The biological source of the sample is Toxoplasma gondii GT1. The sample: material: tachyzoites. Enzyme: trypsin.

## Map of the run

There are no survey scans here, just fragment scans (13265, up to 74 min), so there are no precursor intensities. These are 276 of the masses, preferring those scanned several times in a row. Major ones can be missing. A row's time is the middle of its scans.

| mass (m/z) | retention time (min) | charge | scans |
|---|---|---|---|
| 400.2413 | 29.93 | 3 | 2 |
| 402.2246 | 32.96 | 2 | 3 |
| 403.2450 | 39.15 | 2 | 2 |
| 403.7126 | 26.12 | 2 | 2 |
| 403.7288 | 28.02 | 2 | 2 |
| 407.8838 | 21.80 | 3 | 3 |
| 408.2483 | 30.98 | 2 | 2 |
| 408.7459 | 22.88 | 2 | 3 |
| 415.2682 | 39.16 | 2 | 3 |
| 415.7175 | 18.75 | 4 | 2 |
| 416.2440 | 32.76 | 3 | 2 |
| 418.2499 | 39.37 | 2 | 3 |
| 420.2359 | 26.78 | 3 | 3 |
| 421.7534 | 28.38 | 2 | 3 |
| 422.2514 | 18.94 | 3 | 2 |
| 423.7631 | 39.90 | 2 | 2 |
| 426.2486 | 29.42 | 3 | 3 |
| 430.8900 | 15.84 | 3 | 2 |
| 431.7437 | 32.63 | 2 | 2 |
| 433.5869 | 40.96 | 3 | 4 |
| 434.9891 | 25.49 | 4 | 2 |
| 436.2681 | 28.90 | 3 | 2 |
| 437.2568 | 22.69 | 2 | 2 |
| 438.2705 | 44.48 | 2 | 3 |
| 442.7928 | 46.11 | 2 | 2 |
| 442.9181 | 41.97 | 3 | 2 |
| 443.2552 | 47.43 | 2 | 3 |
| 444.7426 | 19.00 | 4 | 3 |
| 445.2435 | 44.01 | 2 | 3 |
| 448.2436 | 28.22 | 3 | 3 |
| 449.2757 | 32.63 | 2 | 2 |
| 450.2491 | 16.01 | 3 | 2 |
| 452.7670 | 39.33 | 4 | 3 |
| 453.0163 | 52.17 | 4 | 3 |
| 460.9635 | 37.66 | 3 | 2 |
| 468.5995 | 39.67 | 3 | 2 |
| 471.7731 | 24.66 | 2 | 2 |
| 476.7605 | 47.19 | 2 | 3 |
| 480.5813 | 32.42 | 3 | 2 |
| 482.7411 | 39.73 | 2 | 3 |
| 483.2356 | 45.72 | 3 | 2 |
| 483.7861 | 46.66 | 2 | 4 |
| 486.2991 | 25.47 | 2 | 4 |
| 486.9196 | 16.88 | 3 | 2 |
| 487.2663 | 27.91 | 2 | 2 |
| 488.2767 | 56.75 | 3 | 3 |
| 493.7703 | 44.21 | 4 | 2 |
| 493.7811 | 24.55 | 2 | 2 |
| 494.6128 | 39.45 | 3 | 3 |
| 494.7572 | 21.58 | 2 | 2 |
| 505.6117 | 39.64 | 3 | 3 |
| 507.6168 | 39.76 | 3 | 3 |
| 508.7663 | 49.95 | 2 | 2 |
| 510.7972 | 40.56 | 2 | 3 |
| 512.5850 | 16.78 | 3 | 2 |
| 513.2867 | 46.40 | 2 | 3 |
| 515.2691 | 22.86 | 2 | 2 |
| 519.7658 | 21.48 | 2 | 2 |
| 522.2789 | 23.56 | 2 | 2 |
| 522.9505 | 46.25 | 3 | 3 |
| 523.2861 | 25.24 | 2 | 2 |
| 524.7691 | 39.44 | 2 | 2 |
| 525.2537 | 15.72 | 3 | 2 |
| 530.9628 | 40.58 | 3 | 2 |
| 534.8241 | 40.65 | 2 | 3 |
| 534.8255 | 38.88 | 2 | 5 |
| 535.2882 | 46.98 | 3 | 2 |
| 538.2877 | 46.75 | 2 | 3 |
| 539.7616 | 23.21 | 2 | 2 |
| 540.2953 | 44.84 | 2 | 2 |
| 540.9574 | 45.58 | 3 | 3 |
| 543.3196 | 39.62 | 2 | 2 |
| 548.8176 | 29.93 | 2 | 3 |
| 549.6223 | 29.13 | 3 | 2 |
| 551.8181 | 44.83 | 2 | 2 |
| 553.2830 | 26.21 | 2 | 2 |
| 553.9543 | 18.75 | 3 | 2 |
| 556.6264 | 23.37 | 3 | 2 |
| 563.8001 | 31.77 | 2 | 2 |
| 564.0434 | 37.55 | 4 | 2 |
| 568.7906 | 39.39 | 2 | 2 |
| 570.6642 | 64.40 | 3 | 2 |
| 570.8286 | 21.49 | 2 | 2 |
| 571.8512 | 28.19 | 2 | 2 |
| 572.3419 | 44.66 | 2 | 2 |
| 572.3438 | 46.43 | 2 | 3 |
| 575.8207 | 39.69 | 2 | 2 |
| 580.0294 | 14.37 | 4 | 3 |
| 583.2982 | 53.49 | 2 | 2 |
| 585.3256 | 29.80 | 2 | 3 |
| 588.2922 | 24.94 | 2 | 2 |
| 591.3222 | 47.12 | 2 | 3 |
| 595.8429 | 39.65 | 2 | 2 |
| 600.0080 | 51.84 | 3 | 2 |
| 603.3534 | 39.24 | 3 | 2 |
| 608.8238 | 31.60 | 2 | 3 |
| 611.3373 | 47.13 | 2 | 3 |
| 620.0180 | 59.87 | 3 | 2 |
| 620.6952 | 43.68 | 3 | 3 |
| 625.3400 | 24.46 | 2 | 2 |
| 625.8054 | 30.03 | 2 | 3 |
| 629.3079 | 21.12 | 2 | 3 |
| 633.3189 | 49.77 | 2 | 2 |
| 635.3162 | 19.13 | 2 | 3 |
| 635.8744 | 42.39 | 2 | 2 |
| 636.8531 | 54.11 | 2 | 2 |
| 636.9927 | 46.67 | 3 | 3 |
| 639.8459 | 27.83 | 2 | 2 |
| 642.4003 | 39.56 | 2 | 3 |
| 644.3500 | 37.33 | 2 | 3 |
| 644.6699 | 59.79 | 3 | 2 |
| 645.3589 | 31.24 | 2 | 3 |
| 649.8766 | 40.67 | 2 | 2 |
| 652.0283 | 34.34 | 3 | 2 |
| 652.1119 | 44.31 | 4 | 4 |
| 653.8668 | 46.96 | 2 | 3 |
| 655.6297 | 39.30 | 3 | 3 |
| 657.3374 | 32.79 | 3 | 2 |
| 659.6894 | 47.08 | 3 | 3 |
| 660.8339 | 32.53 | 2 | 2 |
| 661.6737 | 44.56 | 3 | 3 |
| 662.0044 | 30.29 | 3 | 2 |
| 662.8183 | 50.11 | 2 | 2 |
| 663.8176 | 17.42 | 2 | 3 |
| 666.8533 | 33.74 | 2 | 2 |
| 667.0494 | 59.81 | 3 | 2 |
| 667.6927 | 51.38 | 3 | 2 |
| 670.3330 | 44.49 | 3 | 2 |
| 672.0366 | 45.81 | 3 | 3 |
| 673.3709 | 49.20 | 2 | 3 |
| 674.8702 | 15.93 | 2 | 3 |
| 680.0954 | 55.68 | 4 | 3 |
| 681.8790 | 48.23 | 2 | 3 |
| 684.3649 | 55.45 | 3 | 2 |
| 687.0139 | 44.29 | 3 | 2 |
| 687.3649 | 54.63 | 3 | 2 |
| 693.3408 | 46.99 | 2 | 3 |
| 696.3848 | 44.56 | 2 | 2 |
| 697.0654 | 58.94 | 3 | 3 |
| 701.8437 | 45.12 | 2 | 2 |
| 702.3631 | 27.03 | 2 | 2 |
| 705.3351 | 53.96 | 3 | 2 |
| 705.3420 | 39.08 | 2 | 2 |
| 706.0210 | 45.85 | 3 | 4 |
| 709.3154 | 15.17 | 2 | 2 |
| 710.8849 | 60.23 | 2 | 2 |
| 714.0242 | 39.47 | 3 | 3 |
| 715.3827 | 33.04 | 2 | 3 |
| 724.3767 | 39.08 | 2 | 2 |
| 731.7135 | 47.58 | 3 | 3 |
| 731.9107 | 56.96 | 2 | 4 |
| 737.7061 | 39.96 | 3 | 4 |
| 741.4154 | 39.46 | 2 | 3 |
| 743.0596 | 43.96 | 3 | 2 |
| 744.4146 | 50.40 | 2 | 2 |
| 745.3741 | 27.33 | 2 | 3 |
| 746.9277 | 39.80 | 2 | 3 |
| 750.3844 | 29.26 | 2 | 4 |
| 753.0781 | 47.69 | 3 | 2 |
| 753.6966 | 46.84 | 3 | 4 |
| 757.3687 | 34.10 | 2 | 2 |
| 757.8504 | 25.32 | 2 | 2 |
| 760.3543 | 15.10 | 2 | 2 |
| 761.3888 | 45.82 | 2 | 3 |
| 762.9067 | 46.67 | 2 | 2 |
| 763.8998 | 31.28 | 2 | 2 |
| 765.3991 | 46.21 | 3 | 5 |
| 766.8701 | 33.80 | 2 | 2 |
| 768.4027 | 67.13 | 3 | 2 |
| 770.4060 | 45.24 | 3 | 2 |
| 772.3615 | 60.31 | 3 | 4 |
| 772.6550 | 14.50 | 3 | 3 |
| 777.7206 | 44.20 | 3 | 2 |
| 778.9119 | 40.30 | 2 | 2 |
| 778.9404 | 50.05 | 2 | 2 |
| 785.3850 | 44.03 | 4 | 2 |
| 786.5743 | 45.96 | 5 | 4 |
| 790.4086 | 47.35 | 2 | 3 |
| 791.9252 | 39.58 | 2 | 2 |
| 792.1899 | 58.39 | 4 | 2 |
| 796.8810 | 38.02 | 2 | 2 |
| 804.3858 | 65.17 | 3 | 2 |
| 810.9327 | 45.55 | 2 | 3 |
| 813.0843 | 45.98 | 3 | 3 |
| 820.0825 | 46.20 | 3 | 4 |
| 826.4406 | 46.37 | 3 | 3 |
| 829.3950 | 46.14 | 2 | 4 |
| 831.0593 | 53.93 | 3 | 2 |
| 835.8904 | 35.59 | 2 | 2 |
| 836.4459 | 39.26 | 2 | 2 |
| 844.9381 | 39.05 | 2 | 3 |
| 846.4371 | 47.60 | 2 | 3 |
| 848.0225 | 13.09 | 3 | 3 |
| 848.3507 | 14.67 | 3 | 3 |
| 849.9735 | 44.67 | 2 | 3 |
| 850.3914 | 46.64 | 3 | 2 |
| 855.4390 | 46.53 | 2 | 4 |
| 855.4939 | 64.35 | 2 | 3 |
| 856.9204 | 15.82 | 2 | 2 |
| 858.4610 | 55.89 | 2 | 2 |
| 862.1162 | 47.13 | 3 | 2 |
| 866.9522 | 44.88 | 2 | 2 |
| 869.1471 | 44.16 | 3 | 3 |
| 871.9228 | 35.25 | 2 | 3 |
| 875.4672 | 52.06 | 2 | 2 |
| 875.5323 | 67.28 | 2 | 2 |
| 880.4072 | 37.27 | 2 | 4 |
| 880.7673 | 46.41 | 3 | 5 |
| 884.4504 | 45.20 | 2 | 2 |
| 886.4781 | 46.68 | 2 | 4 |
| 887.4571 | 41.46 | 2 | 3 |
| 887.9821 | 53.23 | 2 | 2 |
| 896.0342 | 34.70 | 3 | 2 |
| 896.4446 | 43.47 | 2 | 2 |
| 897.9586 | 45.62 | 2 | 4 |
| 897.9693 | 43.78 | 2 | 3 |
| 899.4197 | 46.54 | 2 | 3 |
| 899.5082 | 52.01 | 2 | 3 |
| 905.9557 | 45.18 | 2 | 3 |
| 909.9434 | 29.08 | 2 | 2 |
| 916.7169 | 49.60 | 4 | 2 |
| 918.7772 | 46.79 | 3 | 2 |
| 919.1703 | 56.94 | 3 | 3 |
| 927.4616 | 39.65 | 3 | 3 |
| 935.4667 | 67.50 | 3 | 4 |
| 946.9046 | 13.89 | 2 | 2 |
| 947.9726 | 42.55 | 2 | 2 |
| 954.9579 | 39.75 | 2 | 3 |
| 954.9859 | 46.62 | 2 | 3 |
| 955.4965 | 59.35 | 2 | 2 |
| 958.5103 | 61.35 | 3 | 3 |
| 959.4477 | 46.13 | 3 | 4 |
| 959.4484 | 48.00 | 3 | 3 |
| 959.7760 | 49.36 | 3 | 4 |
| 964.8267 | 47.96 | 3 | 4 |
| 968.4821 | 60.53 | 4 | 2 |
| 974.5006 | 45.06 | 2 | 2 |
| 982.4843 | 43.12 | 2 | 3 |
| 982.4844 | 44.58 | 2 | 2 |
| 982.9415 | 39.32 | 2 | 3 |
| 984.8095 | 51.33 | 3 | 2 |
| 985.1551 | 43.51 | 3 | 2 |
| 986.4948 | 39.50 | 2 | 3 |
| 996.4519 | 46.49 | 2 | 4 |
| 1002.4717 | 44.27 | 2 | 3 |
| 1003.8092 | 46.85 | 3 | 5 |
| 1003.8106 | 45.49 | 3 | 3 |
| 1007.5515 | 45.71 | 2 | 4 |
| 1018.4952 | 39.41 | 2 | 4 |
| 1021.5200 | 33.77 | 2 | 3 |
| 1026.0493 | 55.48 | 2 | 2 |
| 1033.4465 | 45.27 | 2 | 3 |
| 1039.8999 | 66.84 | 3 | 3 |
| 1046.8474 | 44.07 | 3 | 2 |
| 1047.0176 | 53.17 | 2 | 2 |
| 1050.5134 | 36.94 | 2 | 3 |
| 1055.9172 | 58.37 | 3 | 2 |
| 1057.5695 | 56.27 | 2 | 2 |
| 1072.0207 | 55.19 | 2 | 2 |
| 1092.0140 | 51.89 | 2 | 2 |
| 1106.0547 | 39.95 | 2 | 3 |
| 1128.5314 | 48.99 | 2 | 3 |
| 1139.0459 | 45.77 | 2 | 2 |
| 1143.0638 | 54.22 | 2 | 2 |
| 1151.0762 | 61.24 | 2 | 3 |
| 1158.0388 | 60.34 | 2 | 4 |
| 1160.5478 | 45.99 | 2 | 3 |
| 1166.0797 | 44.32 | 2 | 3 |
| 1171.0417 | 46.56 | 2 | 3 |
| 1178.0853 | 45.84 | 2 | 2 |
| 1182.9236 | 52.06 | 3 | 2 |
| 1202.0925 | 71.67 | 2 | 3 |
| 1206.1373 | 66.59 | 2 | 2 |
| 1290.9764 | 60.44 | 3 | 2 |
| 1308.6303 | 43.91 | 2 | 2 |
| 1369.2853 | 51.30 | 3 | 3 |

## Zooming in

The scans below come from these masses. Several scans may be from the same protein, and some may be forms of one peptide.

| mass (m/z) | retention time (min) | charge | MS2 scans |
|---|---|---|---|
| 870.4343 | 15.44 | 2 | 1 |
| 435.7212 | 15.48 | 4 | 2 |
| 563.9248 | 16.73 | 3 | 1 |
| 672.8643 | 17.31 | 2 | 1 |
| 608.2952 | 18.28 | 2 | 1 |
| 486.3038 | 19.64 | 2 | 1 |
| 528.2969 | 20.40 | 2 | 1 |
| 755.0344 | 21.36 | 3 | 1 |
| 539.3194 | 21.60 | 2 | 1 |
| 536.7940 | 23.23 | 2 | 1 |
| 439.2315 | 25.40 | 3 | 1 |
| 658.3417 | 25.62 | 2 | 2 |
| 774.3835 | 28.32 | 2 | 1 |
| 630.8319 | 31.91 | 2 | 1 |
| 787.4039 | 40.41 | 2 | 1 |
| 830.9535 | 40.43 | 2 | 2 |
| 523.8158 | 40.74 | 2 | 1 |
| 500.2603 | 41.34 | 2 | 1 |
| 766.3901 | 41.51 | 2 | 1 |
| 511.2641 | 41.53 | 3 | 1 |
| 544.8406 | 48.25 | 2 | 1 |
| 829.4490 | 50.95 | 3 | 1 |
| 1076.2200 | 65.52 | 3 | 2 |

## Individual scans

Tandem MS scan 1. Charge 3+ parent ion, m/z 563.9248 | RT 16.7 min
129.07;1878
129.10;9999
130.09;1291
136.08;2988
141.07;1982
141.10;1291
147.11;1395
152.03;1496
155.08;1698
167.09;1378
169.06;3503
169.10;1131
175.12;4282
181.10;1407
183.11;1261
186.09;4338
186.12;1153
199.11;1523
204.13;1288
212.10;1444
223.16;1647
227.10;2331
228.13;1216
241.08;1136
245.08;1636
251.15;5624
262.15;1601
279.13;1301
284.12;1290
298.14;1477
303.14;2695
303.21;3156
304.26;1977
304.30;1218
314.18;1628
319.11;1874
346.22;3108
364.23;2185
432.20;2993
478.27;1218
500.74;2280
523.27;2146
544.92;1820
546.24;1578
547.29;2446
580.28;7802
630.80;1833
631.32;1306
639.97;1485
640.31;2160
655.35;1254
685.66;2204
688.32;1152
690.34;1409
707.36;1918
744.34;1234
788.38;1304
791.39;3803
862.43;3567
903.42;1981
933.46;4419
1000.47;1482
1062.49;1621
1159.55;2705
Proposed peptides:
1) GQEDTPEAATEEEKR, near certain
From: Glutamic acid-rich protein (TGGT1_230880, S7V2S2)
Fragment matches: 175.12 is y1, 303.21 is y2, 690.34 is y5, 791.39 is y6, 862.43 is y7, 933.46 is y8, 1062.49 is y9, 1159.55 is y10, 580.28 is y10^2+, 630.80 is y11^2+, 688.32 is y12^2+, 186.09 is b2, 169.06 is b2-17, 298.14 is internal PEA

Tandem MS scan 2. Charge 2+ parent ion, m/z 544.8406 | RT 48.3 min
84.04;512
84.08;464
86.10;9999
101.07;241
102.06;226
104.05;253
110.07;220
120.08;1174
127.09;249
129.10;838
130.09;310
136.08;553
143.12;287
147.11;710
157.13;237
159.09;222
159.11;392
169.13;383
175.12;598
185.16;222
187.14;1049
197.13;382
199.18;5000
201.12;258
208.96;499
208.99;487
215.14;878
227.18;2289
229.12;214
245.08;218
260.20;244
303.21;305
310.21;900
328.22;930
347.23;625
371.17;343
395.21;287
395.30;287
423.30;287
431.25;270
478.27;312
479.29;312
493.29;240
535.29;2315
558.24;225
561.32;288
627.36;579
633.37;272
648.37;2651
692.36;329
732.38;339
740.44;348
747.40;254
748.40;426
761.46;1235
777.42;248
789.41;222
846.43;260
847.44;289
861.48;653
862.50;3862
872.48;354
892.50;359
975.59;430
Proposed peptides:
1) LLTLLGMSLK, near certain
From: WD40 repeat-containing protein SMU1 (TGGT1_290850, A0A125YRT1)
Fragment matches: 147.11 is y1, 260.20 is y2, 347.23 is y3, 478.27 is y4, 535.29 is y5, 648.37 is y6, 761.46 is y7, 862.50 is y8, 975.59 is y9, 227.18 is b2, 328.22 is b3, 129.10 is y1-18, 130.09 is y1-17, 479.29 is y9-18^2+, 310.21 is b3-18, 423.30 is b4-18, 199.18 is a2, 187.14 is internal LT-28, 197.13 is internal LT-18, 201.12 is internal SL, 215.14 is internal LT, 84.08 is imm. K-17, 86.10 is imm. L/I, 104.05 is imm. M

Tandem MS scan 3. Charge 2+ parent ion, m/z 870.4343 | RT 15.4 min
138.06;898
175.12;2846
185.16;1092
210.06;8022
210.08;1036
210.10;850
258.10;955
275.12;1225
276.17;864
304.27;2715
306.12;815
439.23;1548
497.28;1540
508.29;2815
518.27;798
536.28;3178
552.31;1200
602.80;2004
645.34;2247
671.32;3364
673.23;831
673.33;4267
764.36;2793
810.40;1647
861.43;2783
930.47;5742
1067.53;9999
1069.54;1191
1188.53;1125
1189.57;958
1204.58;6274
Proposed peptides:
1) IVGEHHHSQYIYTR, near certain
From: 40S ribosomal protein S25 (TGGT1_231140, S7V273)
Fragment matches: 175.12 is y1, 276.17 is y2, 439.23 is y3, 552.31 is y4, 930.47 is y7, 1067.53 is y8, 1204.58 is y9, 602.80 is y9^2+, 671.32 is y10^2+, 764.36 is y12^2+, 536.28 is b5, 673.33 is b6, 810.40 is b7, 518.27 is b5-18, 185.16 is a2, 508.29 is a5, 645.34 is a6, 861.43 is p-18^2+, 275.12 is internal HH

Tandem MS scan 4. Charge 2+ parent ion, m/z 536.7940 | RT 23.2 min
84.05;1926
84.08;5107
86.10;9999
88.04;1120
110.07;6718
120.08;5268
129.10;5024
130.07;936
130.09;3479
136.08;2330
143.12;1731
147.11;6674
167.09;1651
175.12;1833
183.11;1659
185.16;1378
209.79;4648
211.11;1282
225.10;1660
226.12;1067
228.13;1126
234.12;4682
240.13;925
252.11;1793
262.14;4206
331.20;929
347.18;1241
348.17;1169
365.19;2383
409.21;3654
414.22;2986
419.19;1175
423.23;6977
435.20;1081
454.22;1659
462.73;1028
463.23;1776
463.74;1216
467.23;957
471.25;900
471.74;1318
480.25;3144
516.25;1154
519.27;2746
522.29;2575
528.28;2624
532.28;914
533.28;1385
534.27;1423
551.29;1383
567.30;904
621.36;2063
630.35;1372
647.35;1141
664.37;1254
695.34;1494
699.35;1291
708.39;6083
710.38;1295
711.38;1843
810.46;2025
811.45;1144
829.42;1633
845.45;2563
Proposed peptides:
1) LNHSVLFDK, near certain
From: 40S ribosomal protein S25 (TGGT1_231140, S7V273)
Fragment matches: 147.11 is y1, 262.14 is y2, 409.21 is y3, 522.29 is y4, 621.36 is y5, 708.39 is y6, 845.45 is y7, 423.23 is y7^2+, 480.25 is y8^2+, 228.13 is b2, 365.19 is b3, 551.29 is b5, 664.37 is b6, 811.45 is b7, 463.74 is b8^2+, 129.10 is y1-18, 130.09 is y1-17, 414.22 is y7-18^2+, 471.25 is y8-18^2+, 471.74 is y8-17^2+, 211.11 is b2-17, 347.18 is b3-18, 348.17 is b3-17, 435.20 is b4-17, 533.28 is b5-18, 534.27 is b5-17, 647.35 is b6-17, 528.28 is p-17^2+, 225.10 is internal HS, 252.11 is internal NH, 84.08 is imm. K-17, 86.10 is imm. L/I, 88.04 is imm. D, 110.07 is imm. H, 120.08 is imm. F

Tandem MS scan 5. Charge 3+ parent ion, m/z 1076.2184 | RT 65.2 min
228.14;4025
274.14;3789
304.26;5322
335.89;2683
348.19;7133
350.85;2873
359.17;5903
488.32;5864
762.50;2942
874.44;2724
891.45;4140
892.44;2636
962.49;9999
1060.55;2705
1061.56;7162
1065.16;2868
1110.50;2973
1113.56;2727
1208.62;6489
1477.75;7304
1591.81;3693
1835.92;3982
Proposed peptides: no peptide assigned

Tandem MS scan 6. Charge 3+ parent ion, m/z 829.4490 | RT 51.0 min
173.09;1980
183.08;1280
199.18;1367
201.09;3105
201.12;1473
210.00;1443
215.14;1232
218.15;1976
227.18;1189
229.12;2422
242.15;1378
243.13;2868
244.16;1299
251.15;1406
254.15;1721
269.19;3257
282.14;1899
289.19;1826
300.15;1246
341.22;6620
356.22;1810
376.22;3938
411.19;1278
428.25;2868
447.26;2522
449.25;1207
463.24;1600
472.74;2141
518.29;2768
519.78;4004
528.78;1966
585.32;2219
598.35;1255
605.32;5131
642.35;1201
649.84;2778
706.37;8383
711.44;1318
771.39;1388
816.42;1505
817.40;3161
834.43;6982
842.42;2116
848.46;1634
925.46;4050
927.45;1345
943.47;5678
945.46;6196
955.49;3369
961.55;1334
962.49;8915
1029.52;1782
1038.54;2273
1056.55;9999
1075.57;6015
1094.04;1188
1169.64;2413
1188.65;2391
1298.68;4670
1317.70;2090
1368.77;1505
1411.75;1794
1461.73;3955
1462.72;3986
Proposed peptides:
1) LADKVDEATLIELLQQTSAASAAK, near certain
From: Programmed cell death 5 protein (TGGT1_207690, A0A125YJ71)
Fragment matches: 218.15 is y2, 289.19 is y3, 376.22 is y4, 447.26 is y5, 518.29 is y6, 605.32 is y7, 706.37 is y8, 834.43 is y9, 962.49 is y10, 1075.57 is y11, 1188.65 is y12, 1317.70 is y13, 300.15 is b3, 428.25 is b4, 642.35 is b6, 771.39 is b7, 842.42 is b8, 943.47 is b9, 1056.55 is b10, 528.78 is b10^2+, 1169.64 is b11, 585.32 is b11^2+, 1298.68 is b12, 649.84 is b12^2+, 1411.75 is b13, 201.12 is y2-17, 816.42 is y9-18, 817.40 is y9-17, 945.46 is y10-17, 472.74 is y10-18^2+, 282.14 is b3-18, 925.46 is b9-18, 463.24 is b9-18^2+, 1038.54 is b10-18, 519.78 is b10-18^2+, 173.09 is internal AT, 183.08 is internal EA-18, 199.18 is internal LI-28, 201.09 is internal EA, 215.14 is internal TL, 227.18 is internal LI, 242.15 is internal LQ, 243.13 is internal IE, 356.22 is internal LIE

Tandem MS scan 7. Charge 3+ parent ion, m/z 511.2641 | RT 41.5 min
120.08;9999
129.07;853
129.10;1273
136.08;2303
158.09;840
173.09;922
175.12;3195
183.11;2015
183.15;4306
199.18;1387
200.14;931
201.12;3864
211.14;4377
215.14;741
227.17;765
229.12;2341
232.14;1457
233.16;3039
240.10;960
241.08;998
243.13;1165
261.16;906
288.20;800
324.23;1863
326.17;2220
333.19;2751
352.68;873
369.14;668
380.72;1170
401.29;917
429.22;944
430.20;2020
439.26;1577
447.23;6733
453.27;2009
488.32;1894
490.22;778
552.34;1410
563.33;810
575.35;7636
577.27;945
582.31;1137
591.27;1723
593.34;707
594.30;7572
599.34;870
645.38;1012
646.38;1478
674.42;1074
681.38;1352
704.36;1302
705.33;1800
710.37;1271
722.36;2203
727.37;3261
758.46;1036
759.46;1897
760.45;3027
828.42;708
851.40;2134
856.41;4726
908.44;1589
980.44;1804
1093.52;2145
Proposed peptides:
1) LDPLLEEQFNTGR, near certain
From: 40S ribosomal protein S8 (TGGT1_245460, S7WHE0)
Fragment matches: 175.12 is y1, 232.14 is y2, 333.19 is y3, 447.23 is y4, 594.30 is y5, 722.36 is y6, 851.40 is y7, 980.44 is y8, 1093.52 is y9, 229.12 is b2, 326.17 is b3, 439.26 is b4, 552.34 is b5, 681.38 is b6, 158.09 is y1-17, 429.22 is y4-18, 430.20 is y4-17, 577.27 is y5-17, 705.33 is y6-17, 352.68 is y6-18^2+, 201.12 is a2, 183.15 is internal PL-28, 199.18 is internal LL-28, 211.14 is internal PL, 215.14 is internal LE-28, 227.17 is internal LL, 243.13 is internal LE, 324.23 is internal PLL, 453.27 is internal PLLE, 582.31 is internal PLLEE, 710.37 is internal PLLEEQ, 120.08 is imm. F

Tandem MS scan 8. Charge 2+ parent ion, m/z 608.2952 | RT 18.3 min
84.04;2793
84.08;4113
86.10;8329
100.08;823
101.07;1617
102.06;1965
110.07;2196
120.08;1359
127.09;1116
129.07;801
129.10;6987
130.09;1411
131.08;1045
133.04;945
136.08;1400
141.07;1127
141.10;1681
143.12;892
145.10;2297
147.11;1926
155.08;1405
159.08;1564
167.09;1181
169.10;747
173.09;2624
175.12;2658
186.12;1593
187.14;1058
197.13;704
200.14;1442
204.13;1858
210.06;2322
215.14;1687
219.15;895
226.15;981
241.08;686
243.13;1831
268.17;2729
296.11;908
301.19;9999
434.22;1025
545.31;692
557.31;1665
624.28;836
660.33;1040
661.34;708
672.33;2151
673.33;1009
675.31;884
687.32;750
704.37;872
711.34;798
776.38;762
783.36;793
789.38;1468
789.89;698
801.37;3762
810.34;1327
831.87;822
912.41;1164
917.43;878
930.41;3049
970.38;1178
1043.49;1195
Proposed peptides:
1) ATLEEDGAQPGK, near certain
From: Glutamic acid-rich protein (TGGT1_230880, S7V2S2)
Fragment matches: 147.11 is y1, 204.13 is y2, 301.19 is y3, 557.31 is y6, 672.33 is y7, 801.37 is y8, 930.41 is y9, 1043.49 is y10, 173.09 is b2, 129.10 is y1-18, 130.09 is y1-17, 186.12 is y2-18, 783.36 is y8-18, 912.41 is y9-18, 155.08 is b2-18, 268.17 is b3-18, 145.10 is a2, 129.07 is internal GA, 187.14 is internal TL-28, 197.13 is internal TL-18, 215.14 is internal TL, 243.13 is internal LE, 84.04 is imm. E-18, 84.08 is imm. K-17, 86.10 is imm. L/I, 101.07 is imm. Q, 102.06 is imm. E

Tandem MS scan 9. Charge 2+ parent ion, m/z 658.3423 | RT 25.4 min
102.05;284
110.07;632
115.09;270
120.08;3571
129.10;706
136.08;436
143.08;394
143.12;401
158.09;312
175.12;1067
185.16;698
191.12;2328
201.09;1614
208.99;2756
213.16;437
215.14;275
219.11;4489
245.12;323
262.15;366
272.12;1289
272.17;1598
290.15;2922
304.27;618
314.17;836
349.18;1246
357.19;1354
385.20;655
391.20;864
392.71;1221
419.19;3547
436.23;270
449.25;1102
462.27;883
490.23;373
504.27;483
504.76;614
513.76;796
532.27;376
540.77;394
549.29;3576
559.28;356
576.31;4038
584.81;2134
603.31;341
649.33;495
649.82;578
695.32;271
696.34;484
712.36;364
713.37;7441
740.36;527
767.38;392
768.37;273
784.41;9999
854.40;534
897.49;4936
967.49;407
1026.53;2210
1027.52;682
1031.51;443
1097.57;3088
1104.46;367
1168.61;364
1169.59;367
Proposed peptides:
1) FAAEIAHNISSR, near certain
From: Ribosomal protein RPL32 (TGGT1_267400, A0A125YTP3)
Fragment matches: 175.12 is y1, 262.15 is y2, 349.18 is y3, 462.27 is y4, 576.31 is y5, 713.37 is y6, 357.19 is y6^2+, 784.41 is y7, 392.71 is y7^2+, 897.49 is y8, 449.25 is y8^2+, 1026.53 is y9, 513.76 is y9^2+, 1097.57 is y10, 549.29 is y10^2+, 1168.61 is y11, 584.81 is y11^2+, 219.11 is b2, 290.15 is b3, 419.19 is b4, 532.27 is b5, 603.31 is b6, 967.49 is b9, 158.09 is y1-17, 245.12 is y2-17, 559.28 is y5-17, 696.34 is y6-17, 767.38 is y7-17, 504.76 is y9-18^2+, 540.77 is y10-17^2+, 191.12 is a2, 391.20 is a4, 649.33 is p-18^2+, 649.82 is p-17^2+, 115.09 is internal AA-28, 143.08 is internal AA, 201.09 is internal AE, 272.12 is internal AAE, 102.05 is imm. E, 110.07 is imm. H, 120.08 is imm. F

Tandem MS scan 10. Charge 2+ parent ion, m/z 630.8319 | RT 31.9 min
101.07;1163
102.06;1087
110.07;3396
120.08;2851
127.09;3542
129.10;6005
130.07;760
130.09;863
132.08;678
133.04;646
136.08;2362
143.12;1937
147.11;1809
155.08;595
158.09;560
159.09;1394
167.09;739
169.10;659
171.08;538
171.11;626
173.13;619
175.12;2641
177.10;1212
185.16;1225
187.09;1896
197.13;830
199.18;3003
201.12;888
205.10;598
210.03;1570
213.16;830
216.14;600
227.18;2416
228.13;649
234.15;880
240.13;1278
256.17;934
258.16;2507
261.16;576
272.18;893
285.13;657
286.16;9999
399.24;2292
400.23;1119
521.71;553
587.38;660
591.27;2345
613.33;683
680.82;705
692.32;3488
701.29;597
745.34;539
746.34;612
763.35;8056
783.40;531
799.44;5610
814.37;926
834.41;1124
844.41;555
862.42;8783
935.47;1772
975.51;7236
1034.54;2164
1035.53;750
Proposed peptides:
1) VWIVATGQC[Carbamidomethyl]AR, near certain
From: WD40 repeat-containing protein SMU1 (TGGT1_290850, A0A125YRT1)
Fragment matches: 175.12 is y1, 591.27 is y5, 692.32 is y6, 763.35 is y7, 862.42 is y8, 975.51 is y9, 286.16 is b2, 399.24 is b3, 158.09 is y1-17, 745.34 is y7-18, 844.41 is y8-18, 258.16 is a2, 143.12 is internal VA-28, 171.11 is internal VA, 185.16 is internal IV-28, 213.16 is internal IV, 101.07 is imm. Q, 133.04 is imm. C(cam), 159.09 is imm. W

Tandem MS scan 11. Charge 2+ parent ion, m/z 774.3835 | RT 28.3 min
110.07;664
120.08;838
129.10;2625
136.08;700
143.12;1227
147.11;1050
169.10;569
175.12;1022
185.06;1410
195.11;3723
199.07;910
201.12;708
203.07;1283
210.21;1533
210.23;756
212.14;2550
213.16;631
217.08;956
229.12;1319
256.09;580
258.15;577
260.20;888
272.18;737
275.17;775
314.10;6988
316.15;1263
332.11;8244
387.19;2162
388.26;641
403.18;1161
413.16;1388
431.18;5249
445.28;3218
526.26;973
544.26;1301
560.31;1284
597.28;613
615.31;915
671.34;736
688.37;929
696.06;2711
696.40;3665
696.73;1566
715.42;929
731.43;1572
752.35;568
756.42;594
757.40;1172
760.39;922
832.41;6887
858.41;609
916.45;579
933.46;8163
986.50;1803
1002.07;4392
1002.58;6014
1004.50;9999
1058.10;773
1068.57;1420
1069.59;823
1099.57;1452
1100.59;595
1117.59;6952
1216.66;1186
Proposed peptides:
1) DSEVLATGSQDGQLK, near certain
From: WD40 repeat-containing protein SMU1 (TGGT1_290850, A0A125YRT1)
Fragment matches: 147.11 is y1, 260.20 is y2, 388.26 is y3, 445.28 is y4, 560.31 is y5, 688.37 is y6, 832.41 is y8, 933.46 is y9, 1004.50 is y10, 1117.59 is y11, 1216.66 is y12, 203.07 is b2, 332.11 is b3, 431.18 is b4, 544.26 is b5, 615.31 is b6, 129.10 is y1-18, 671.34 is y6-17, 986.50 is y10-18, 1099.57 is y11-18, 185.06 is b2-18, 314.10 is b3-18, 413.16 is b4-18, 526.26 is b5-18, 597.28 is b6-18, 403.18 is a4, 199.07 is internal SE-18, 201.12 is internal EV-28, 213.16 is internal VL, 217.08 is internal SE, 229.12 is internal EV, 316.15 is internal SEV

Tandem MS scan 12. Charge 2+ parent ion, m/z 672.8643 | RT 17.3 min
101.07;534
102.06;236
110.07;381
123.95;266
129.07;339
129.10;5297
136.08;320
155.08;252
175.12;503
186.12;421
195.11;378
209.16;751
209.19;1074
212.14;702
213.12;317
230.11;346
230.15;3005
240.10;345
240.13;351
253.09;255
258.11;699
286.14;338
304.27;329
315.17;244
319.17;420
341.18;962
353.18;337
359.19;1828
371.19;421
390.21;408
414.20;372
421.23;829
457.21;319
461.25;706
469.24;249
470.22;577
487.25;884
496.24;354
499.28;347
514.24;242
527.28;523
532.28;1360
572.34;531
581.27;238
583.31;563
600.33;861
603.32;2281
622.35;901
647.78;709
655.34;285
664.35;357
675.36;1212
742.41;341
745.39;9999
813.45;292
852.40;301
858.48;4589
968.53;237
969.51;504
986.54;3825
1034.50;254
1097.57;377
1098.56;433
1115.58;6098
Proposed peptides:
1) TKEQIAAAAAAGSR, near certain
From: 40S ribosomal protein S25 (TGGT1_231140, S7V273)
Fragment matches: 175.12 is y1, 319.17 is y3, 390.21 is y4, 461.25 is y5, 532.28 is y6, 603.32 is y7, 745.39 is y9, 858.48 is y10, 986.54 is y11, 1115.58 is y12, 622.35 is y13^2+, 230.15 is b2, 359.19 is b3, 487.25 is b4, 600.33 is b5, 742.41 is b7, 813.45 is b8, 421.23 is y10-17^2+, 968.53 is y11-18, 969.51 is y11-17, 1097.57 is y12-18, 1098.56 is y12-17, 212.14 is b2-18, 213.12 is b2-17, 341.18 is b3-18, 469.24 is b4-18, 470.22 is b4-17, 583.31 is b5-17, 572.34 is a5, 664.35 is p-17^2+, 129.07 is internal AG, 230.11 is internal EQ-28, 240.10 is internal EQ-18, 258.11 is internal EQ, 353.18 is internal EQI-18, 371.19 is internal EQI, 499.28 is internal KEQI, 101.07 is imm. Q, 102.06 is imm. E

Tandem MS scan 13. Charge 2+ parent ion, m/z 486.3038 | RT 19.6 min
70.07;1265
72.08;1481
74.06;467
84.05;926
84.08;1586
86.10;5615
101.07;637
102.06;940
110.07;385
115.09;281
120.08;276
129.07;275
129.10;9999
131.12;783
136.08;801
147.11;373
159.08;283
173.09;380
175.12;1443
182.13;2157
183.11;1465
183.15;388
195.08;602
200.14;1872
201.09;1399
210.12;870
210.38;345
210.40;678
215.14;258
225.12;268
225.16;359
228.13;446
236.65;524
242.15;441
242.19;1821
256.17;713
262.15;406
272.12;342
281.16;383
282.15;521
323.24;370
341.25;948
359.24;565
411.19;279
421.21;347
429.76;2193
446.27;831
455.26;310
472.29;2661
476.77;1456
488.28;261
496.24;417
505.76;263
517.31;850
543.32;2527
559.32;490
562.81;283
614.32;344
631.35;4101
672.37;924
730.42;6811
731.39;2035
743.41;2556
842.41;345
Proposed peptides:
1) LKVNASLAR, near certain
From: 40S ribosomal protein S25 (TGGT1_231140, S7V273)
Fragment matches: 175.12 is y1, 359.24 is y3, 446.27 is y4, 517.31 is y5, 631.35 is y6, 730.42 is y7, 429.76 is y8^2+, 242.19 is b2, 341.25 is b3, 614.32 is y6-17, 225.16 is b2-17, 323.24 is b3-18, 72.08 is imm. V, 84.08 is imm. K-17, 86.10 is imm. L/I
Probably co-isolated: QVAEAPISR (2+, m/z 485.77): 228.13 is b2, 262.15 is y2, 472.29 is y4, 543.32 is y5, 672.37 is y6, 743.41 is y7

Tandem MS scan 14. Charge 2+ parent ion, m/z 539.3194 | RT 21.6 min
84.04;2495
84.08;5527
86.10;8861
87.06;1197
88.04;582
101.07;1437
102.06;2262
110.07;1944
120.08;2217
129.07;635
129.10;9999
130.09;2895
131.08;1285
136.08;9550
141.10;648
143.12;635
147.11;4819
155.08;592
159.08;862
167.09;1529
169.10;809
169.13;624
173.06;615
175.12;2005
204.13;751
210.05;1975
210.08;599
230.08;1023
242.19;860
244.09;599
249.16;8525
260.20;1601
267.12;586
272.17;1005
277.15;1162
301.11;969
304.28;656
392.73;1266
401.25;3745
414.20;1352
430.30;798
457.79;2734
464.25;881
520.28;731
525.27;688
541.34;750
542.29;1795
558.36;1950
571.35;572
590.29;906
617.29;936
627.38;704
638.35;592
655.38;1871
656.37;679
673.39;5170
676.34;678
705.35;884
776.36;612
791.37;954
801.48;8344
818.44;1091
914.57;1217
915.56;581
Proposed peptides:
1) YLKDQGLIK, near certain
From: 40S ribosomal protein S25 (TGGT1_231140, S7V273)
Fragment matches: 147.11 is y1, 260.20 is y2, 430.30 is y4, 558.36 is y5, 673.39 is y6, 801.48 is y7, 401.25 is y7^2+, 914.57 is y8, 457.79 is y8^2+, 277.15 is b2, 520.28 is b4, 705.35 is b6, 818.44 is b7, 129.10 is y1-18, 130.09 is y1-17, 242.19 is y2-18, 541.34 is y5-17, 655.38 is y6-18, 656.37 is y6-17, 392.73 is y7-17^2+, 249.16 is a2, 244.09 is internal DQ, 301.11 is internal DQG, 414.20 is internal DQGL, 84.04 is imm. Q-17, 84.08 is imm. K-17, 86.10 is imm. L/I, 88.04 is imm. D, 101.07 is imm. Q, 136.08 is imm. Y

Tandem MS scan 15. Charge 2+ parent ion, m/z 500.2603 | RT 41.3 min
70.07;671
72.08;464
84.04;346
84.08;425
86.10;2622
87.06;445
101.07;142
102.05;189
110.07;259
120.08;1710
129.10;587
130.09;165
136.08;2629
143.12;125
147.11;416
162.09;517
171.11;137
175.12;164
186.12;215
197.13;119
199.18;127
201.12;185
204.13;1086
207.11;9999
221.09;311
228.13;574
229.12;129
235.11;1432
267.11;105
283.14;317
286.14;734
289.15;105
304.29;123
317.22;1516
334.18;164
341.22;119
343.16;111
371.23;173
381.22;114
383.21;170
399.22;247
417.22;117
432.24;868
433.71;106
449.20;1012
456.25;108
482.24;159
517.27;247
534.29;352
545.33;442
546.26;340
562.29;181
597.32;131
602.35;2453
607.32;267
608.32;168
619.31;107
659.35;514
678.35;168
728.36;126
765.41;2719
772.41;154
Proposed peptides:
1) SFYGLDLGK, near certain
From: 40S ribosomal protein S8 (TGGT1_245460, S7WHE0)
Fragment matches: 147.11 is y1, 204.13 is y2, 317.22 is y3, 432.24 is y4, 545.33 is y5, 602.35 is y6, 765.41 is y7, 383.21 is y7^2+, 235.11 is b2, 129.10 is y1-18, 130.09 is y1-17, 186.12 is y2-18, 207.11 is a2, 143.12 is internal GL-28, 171.11 is internal GL, 201.12 is internal LD-28, 221.09 is internal YG, 229.12 is internal LD, 286.14 is internal GLD, 334.18 is internal YGL, 399.22 is internal GLDL, 449.20 is internal YGLD, 84.08 is imm. K-17, 86.10 is imm. L/I, 120.08 is imm. F, 136.08 is imm. Y

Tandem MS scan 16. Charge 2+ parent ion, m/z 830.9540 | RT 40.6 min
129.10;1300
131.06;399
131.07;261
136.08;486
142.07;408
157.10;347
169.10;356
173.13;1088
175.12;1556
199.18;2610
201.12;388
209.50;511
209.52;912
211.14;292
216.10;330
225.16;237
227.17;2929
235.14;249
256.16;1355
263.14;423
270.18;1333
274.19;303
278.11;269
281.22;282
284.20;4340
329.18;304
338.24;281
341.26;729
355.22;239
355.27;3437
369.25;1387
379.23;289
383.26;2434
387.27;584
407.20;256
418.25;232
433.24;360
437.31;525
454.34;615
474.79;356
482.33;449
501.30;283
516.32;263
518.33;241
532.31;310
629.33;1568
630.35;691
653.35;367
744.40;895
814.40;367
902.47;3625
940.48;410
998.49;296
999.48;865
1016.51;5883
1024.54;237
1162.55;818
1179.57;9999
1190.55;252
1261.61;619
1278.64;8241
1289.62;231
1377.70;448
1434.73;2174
Proposed peptides:
1) LLGVVYNASNNELVR, near certain
From: 40S ribosomal protein S8 (TGGT1_245460, S7WHE0)
Fragment matches: 175.12 is y1, 274.19 is y2, 387.27 is y3, 516.32 is y4, 744.40 is y6, 902.47 is y8, 1016.51 is y9, 1179.57 is y10, 1278.64 is y11, 1377.70 is y12, 1434.73 is y13, 227.17 is b2, 284.20 is b3, 383.26 is b4, 482.33 is b5, 814.40 is y7-17, 998.49 is y9-18, 999.48 is y9-17, 1162.55 is y10-17, 1261.61 is y11-17, 199.18 is a2, 355.27 is a4, 454.34 is a5, 129.10 is internal GV-28, 157.10 is internal GV, 235.14 is internal VY-28, 256.16 is internal GVV, 263.14 is internal VY, 270.18 is internal LGV, 278.11 is internal YN, 369.25 is internal LGVV, 136.08 is imm. Y

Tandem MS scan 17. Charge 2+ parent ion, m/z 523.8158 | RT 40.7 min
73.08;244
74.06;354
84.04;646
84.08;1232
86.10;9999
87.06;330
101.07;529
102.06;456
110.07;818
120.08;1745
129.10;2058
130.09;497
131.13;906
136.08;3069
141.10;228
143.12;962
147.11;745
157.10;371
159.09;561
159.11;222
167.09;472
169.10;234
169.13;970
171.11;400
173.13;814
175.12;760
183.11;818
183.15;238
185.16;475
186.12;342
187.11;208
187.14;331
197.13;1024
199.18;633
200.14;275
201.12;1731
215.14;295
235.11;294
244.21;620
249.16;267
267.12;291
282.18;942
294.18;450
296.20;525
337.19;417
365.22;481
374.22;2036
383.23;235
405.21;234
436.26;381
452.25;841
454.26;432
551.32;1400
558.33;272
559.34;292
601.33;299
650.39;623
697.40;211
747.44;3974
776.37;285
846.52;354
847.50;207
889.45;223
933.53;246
Proposed peptides:
1) LSVPVVSAFK, near certain
From: Uncharacterized protein (TGGT1_278540, S7UZQ8)
Fragment matches: 147.11 is y1, 294.18 is y2, 365.22 is y3, 452.25 is y4, 551.32 is y5, 650.39 is y6, 747.44 is y7, 374.22 is y7^2+, 846.52 is y8, 933.53 is y9, 201.12 is b2, 129.10 is y1-18, 130.09 is y1-17, 183.11 is b2-18, 282.18 is b3-18, 173.13 is a2, 159.11 is internal SV-28, 169.10 is internal SV-18, 169.13 is internal VP-28, 187.11 is internal SV, 197.13 is internal VP, 296.20 is internal VPV, 383.23 is internal SVPV, 405.21 is internal VSAF, 454.26 is internal PVVSA, 601.33 is internal PVVSAF, 84.08 is imm. K-17, 86.10 is imm. L/I, 120.08 is imm. F

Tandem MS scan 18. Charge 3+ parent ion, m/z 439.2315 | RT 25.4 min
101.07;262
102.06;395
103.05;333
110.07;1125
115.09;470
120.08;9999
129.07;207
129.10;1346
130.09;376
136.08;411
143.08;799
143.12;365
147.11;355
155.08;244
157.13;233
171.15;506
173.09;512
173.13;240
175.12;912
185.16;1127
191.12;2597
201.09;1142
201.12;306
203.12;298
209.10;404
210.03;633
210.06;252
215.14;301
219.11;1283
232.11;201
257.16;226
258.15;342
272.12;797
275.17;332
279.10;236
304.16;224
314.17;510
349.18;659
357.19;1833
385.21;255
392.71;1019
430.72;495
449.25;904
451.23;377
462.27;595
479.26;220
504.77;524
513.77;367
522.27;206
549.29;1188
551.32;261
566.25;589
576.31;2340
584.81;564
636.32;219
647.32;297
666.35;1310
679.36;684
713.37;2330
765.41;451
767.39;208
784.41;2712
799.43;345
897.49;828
The same neutral mass as scan 9, in a different charge state and at about the same time. The peaks in common include scan 9's y6^2+, y7, y7^2+, y8, y8^2+, y9^2+, y10^2+ and y11^2+.
Proposed peptides:
1) FAAEIAHNISSR, near certain
From: Ribosomal protein RPL32 (TGGT1_267400, A0A125YTP3)
Fragment matches: 175.12 is y1, 349.18 is y3, 462.27 is y4, 576.31 is y5, 713.37 is y6, 357.19 is y6^2+, 784.41 is y7, 392.71 is y7^2+, 897.49 is y8, 449.25 is y8^2+, 513.77 is y9^2+, 549.29 is y10^2+, 584.81 is y11^2+, 219.11 is b2, 504.77 is y9-18^2+, 191.12 is a2, 115.09 is internal AA-28, 143.08 is internal AA, 173.09 is internal AE-28, 173.13 is internal IS-28, 201.09 is internal AE, 201.12 is internal IS, 209.10 is internal AH, 272.12 is internal AAE, 314.17 is internal AEI, 385.21 is internal AAEI, 451.23 is internal EIAH, 102.06 is imm. E, 110.07 is imm. H, 120.08 is imm. F

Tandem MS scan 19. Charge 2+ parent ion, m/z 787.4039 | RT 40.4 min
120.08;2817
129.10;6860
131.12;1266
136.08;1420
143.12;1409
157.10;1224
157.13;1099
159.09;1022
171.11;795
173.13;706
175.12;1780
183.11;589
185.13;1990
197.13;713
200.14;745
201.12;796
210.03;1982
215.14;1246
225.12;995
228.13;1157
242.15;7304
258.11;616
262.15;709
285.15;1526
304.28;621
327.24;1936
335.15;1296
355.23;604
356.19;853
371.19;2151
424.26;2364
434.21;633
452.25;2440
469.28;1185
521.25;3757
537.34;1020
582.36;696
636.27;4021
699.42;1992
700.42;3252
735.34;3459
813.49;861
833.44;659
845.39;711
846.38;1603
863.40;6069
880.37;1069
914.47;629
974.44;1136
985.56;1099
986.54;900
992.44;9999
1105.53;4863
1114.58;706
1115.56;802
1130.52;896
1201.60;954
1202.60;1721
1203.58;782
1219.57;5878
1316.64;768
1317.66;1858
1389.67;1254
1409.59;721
Proposed peptides:
1) LAGLNLEQVDSVC[Carbamidomethyl]R, near certain
From: Uncharacterized protein (TGGT1_278540, S7UZQ8)
Fragment matches: 175.12 is y1, 335.15 is y2, 434.21 is y3, 521.25 is y4, 636.27 is y5, 735.34 is y6, 863.40 is y7, 992.44 is y8, 1105.53 is y9, 1219.57 is y10, 1389.67 is y12, 185.13 is b2, 242.15 is b3, 355.23 is b4, 469.28 is b5, 582.36 is b6, 845.39 is y7-18, 846.38 is y7-17, 974.44 is y8-18, 452.25 is b5-17, 157.13 is a2, 327.24 is a4, 143.12 is internal GL-28, 171.11 is internal GL, 200.14 is internal LN-28, 228.13 is internal LN, 258.11 is internal EQ, 285.15 is internal GLN, 356.19 is internal AGLN, 371.19 is internal LEQ

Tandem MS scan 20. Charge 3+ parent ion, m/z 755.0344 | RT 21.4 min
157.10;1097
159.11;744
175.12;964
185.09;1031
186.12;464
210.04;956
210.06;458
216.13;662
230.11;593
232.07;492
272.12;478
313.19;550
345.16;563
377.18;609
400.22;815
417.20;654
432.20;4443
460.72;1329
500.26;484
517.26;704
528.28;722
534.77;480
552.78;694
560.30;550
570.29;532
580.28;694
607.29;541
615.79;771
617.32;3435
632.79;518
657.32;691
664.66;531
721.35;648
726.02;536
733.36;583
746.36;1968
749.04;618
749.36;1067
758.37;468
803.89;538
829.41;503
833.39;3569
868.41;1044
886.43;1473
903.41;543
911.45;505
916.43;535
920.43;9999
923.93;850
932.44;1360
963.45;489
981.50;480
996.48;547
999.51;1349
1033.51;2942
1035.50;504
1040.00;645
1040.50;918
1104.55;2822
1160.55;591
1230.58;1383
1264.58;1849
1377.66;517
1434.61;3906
Proposed peptides: not identified

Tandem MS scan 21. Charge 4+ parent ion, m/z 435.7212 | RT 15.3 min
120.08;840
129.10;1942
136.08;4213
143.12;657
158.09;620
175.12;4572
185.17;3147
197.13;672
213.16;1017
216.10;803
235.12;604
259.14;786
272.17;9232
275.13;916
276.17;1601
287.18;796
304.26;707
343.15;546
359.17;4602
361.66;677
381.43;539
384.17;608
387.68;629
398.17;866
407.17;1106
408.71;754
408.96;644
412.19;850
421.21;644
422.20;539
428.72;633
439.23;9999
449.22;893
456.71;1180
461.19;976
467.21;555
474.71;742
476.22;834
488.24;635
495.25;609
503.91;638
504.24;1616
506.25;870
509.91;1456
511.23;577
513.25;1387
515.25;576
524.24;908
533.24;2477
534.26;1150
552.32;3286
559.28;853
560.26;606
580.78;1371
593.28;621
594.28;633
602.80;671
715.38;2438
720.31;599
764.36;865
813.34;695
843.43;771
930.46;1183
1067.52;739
Same neutral mass as scan 3, at another charge and at about the same time. Recurring here: that scan's y1, y2, y3, y4, y7, y8, y9^2+ and y12^2+.
Proposed peptides:
1) IVGEHHHSQYIYTR, near certain
From: 40S ribosomal protein S25 (TGGT1_231140, S7V273)
Fragment matches: 175.12 is y1, 276.17 is y2, 439.23 is y3, 552.32 is y4, 715.38 is y5, 843.43 is y6, 930.46 is y7, 1067.52 is y8, 602.80 is y9^2+, 764.36 is y12^2+, 509.91 is y12^3+, 213.16 is b2, 449.22 is b8^2+, 513.25 is b9^2+, 158.09 is y1-17, 259.14 is y2-17, 422.20 is y3-17, 594.28 is y9-17^2+, 504.24 is b9-18^2+, 185.17 is a2, 216.10 is internal SQ, 275.13 is internal HH, 136.08 is imm. Y

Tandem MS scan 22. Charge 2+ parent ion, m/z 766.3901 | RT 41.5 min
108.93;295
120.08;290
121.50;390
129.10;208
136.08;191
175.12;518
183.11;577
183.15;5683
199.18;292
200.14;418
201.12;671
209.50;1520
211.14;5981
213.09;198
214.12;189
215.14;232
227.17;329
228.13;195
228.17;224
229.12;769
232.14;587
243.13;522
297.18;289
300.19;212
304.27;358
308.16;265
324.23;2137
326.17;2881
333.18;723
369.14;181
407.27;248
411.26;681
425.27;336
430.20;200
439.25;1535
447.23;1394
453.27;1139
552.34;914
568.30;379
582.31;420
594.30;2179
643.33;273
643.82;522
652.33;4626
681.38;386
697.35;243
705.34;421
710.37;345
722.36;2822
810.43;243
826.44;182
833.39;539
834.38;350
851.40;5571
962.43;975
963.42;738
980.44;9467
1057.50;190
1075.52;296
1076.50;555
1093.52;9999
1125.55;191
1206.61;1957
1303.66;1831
The same neutral mass as scan 7, at another charge and at about the same time. Shared peaks include that scan's y2, y3, y4, y5, y6, y7, y8 and y9.
Proposed peptides:
1) LDPLLEEQFNTGR, near certain
From: 40S ribosomal protein S8 (TGGT1_245460, S7WHE0)
Fragment matches: 175.12 is y1, 232.14 is y2, 333.18 is y3, 447.23 is y4, 594.30 is y5, 722.36 is y6, 851.40 is y7, 980.44 is y8, 1093.52 is y9, 1206.61 is y10, 1303.66 is y11, 652.33 is y11^2+, 229.12 is b2, 326.17 is b3, 439.25 is b4, 552.34 is b5, 681.38 is b6, 810.43 is b7, 430.20 is y4-17, 833.39 is y7-18, 962.43 is y8-18, 963.42 is y8-17, 1075.52 is y9-18, 1076.50 is y9-17, 643.33 is y11-18^2+, 643.82 is y11-17^2+, 308.16 is b3-18, 201.12 is a2, 411.26 is a4, 183.15 is internal PL-28, 199.18 is internal LL-28, 211.14 is internal PL, 213.09 is internal DP, 215.14 is internal LE-28, 227.17 is internal LL, 243.13 is internal LE, 324.23 is internal PLL, 453.27 is internal PLLE, 582.31 is internal PLLEE, 710.37 is internal PLLEEQ, 120.08 is imm. F

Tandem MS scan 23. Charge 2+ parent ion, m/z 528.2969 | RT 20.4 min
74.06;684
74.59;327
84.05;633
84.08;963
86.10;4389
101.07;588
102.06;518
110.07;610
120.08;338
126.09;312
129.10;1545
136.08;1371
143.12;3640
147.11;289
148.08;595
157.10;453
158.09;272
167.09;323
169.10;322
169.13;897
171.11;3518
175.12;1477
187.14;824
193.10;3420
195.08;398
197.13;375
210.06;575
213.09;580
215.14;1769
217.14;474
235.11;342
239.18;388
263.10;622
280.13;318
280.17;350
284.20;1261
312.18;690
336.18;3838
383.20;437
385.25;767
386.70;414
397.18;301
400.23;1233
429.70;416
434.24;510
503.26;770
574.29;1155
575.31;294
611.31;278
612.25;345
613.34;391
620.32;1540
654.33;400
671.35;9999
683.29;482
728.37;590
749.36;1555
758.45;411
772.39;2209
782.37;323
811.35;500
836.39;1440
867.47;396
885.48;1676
Proposed peptides:
1) AVLTPAAQER, near certain
From: Programmed cell death 5 protein (TGGT1_207690, A0A125YJ71)
Fragment matches: 175.12 is y1, 503.26 is y4, 574.29 is y5, 671.35 is y6, 336.18 is y6^2+, 772.39 is y7, 386.70 is y7^2+, 885.48 is y8, 171.11 is b2, 284.20 is b3, 385.25 is b4, 158.09 is y1-17, 654.33 is y6-17, 867.47 is y8-18, 434.24 is y8-18^2+, 143.12 is a2, 169.10 is internal PA, 187.14 is internal LT-28, 197.13 is internal LT-18, 215.14 is internal LT, 74.06 is imm. T, 84.05 is imm. E-18, 86.10 is imm. L/I, 101.07 is imm. Q, 102.06 is imm. E

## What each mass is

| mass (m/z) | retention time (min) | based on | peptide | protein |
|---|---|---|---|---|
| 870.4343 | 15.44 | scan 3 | IVGEHHHSQYIYTR | 40S ribosomal protein S25 (S7V273) |
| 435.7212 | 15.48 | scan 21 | IVGEHHHSQYIYTR | 40S ribosomal protein S25 (S7V273) |
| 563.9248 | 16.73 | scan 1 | GQEDTPEAATEEEKR | Glutamic acid-rich protein (S7V2S2) |
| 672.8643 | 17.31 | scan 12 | TKEQIAAAAAAGSR | 40S ribosomal protein S25 (S7V273) |
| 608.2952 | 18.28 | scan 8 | ATLEEDGAQPGK | Glutamic acid-rich protein (S7V2S2) |
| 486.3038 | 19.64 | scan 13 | LKVNASLAR | 40S ribosomal protein S25 (S7V273) |
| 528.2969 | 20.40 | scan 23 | AVLTPAAQER | Programmed cell death 5 protein (A0A125YJ71) |
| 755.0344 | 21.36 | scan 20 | unknown | - |
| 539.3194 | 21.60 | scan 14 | YLKDQGLIK | 40S ribosomal protein S25 (S7V273) |
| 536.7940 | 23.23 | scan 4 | LNHSVLFDK | 40S ribosomal protein S25 (S7V273) |
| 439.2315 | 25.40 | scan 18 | FAAEIAHNISSR | Ribosomal protein RPL32 (A0A125YTP3) |
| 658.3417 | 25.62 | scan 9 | FAAEIAHNISSR | Ribosomal protein RPL32 (A0A125YTP3) |
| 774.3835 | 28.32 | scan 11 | DSEVLATGSQDGQLK | WD40 repeat-containing protein SMU1 (A0A125YRT1) |
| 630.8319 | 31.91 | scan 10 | VWIVATGQC[Carbamidomethyl]AR | WD40 repeat-containing protein SMU1 (A0A125YRT1) |
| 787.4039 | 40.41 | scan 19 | LAGLNLEQVDSVC[Carbamidomethyl]R | Uncharacterized protein (S7UZQ8) |
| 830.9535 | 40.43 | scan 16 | LLGVVYNASNNELVR | 40S ribosomal protein S8 (S7WHE0) |
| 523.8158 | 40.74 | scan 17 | LSVPVVSAFK | Uncharacterized protein (S7UZQ8) |
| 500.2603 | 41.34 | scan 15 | SFYGLDLGK | 40S ribosomal protein S8 (S7WHE0) |
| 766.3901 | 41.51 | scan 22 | LDPLLEEQFNTGR | 40S ribosomal protein S8 (S7WHE0) |
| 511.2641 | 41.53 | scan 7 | LDPLLEEQFNTGR | 40S ribosomal protein S8 (S7WHE0) |
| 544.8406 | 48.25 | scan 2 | LLTLLGMSLK | WD40 repeat-containing protein SMU1 (A0A125YRT1) |
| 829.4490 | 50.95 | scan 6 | LADKVDEATLIELLQQTSAASAAK | Programmed cell death 5 protein (A0A125YJ71) |
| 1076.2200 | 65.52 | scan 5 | unknown | - |

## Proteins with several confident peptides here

- Scans 1 and 8: 2 peptides of Glutamic acid-rich protein (TGGT1_230880, S7V2S2). These scans cover residues 402-413 and 562-576 of its 1048 residues.
- Scans 2, 10 and 11: 3 peptides of WD40 repeat-containing protein SMU1 (TGGT1_290850, A0A125YRT1). These scans cover residues 162-171 and 276-301 of its 521 residues.
- Scans 3, 4, 12, 13, 14 and 21: 5 peptides of 40S ribosomal protein S25 (TGGT1_231140, S7V273). These scans cover residues 61-74, 89-97, 122-130 and 135-157 of its 161 residues.
- Scans 6 and 23: 2 peptides of Programmed cell death 5 protein (TGGT1_207690, A0A125YJ71). These scans cover residues 44-53 and 81-104 of its 122 residues.
- Scans 7, 15, 16 and 22: 3 peptides of 40S ribosomal protein S8 (TGGT1_245460, S7WHE0). These scans cover residues 78-92, 115-123 and 155-167 of its 205 residues.
- Scans 17 and 19: 2 peptides of Uncharacterized protein (TGGT1_278540, S7UZQ8). These scans cover residues 151-160 and 167-180 of its 193 residues.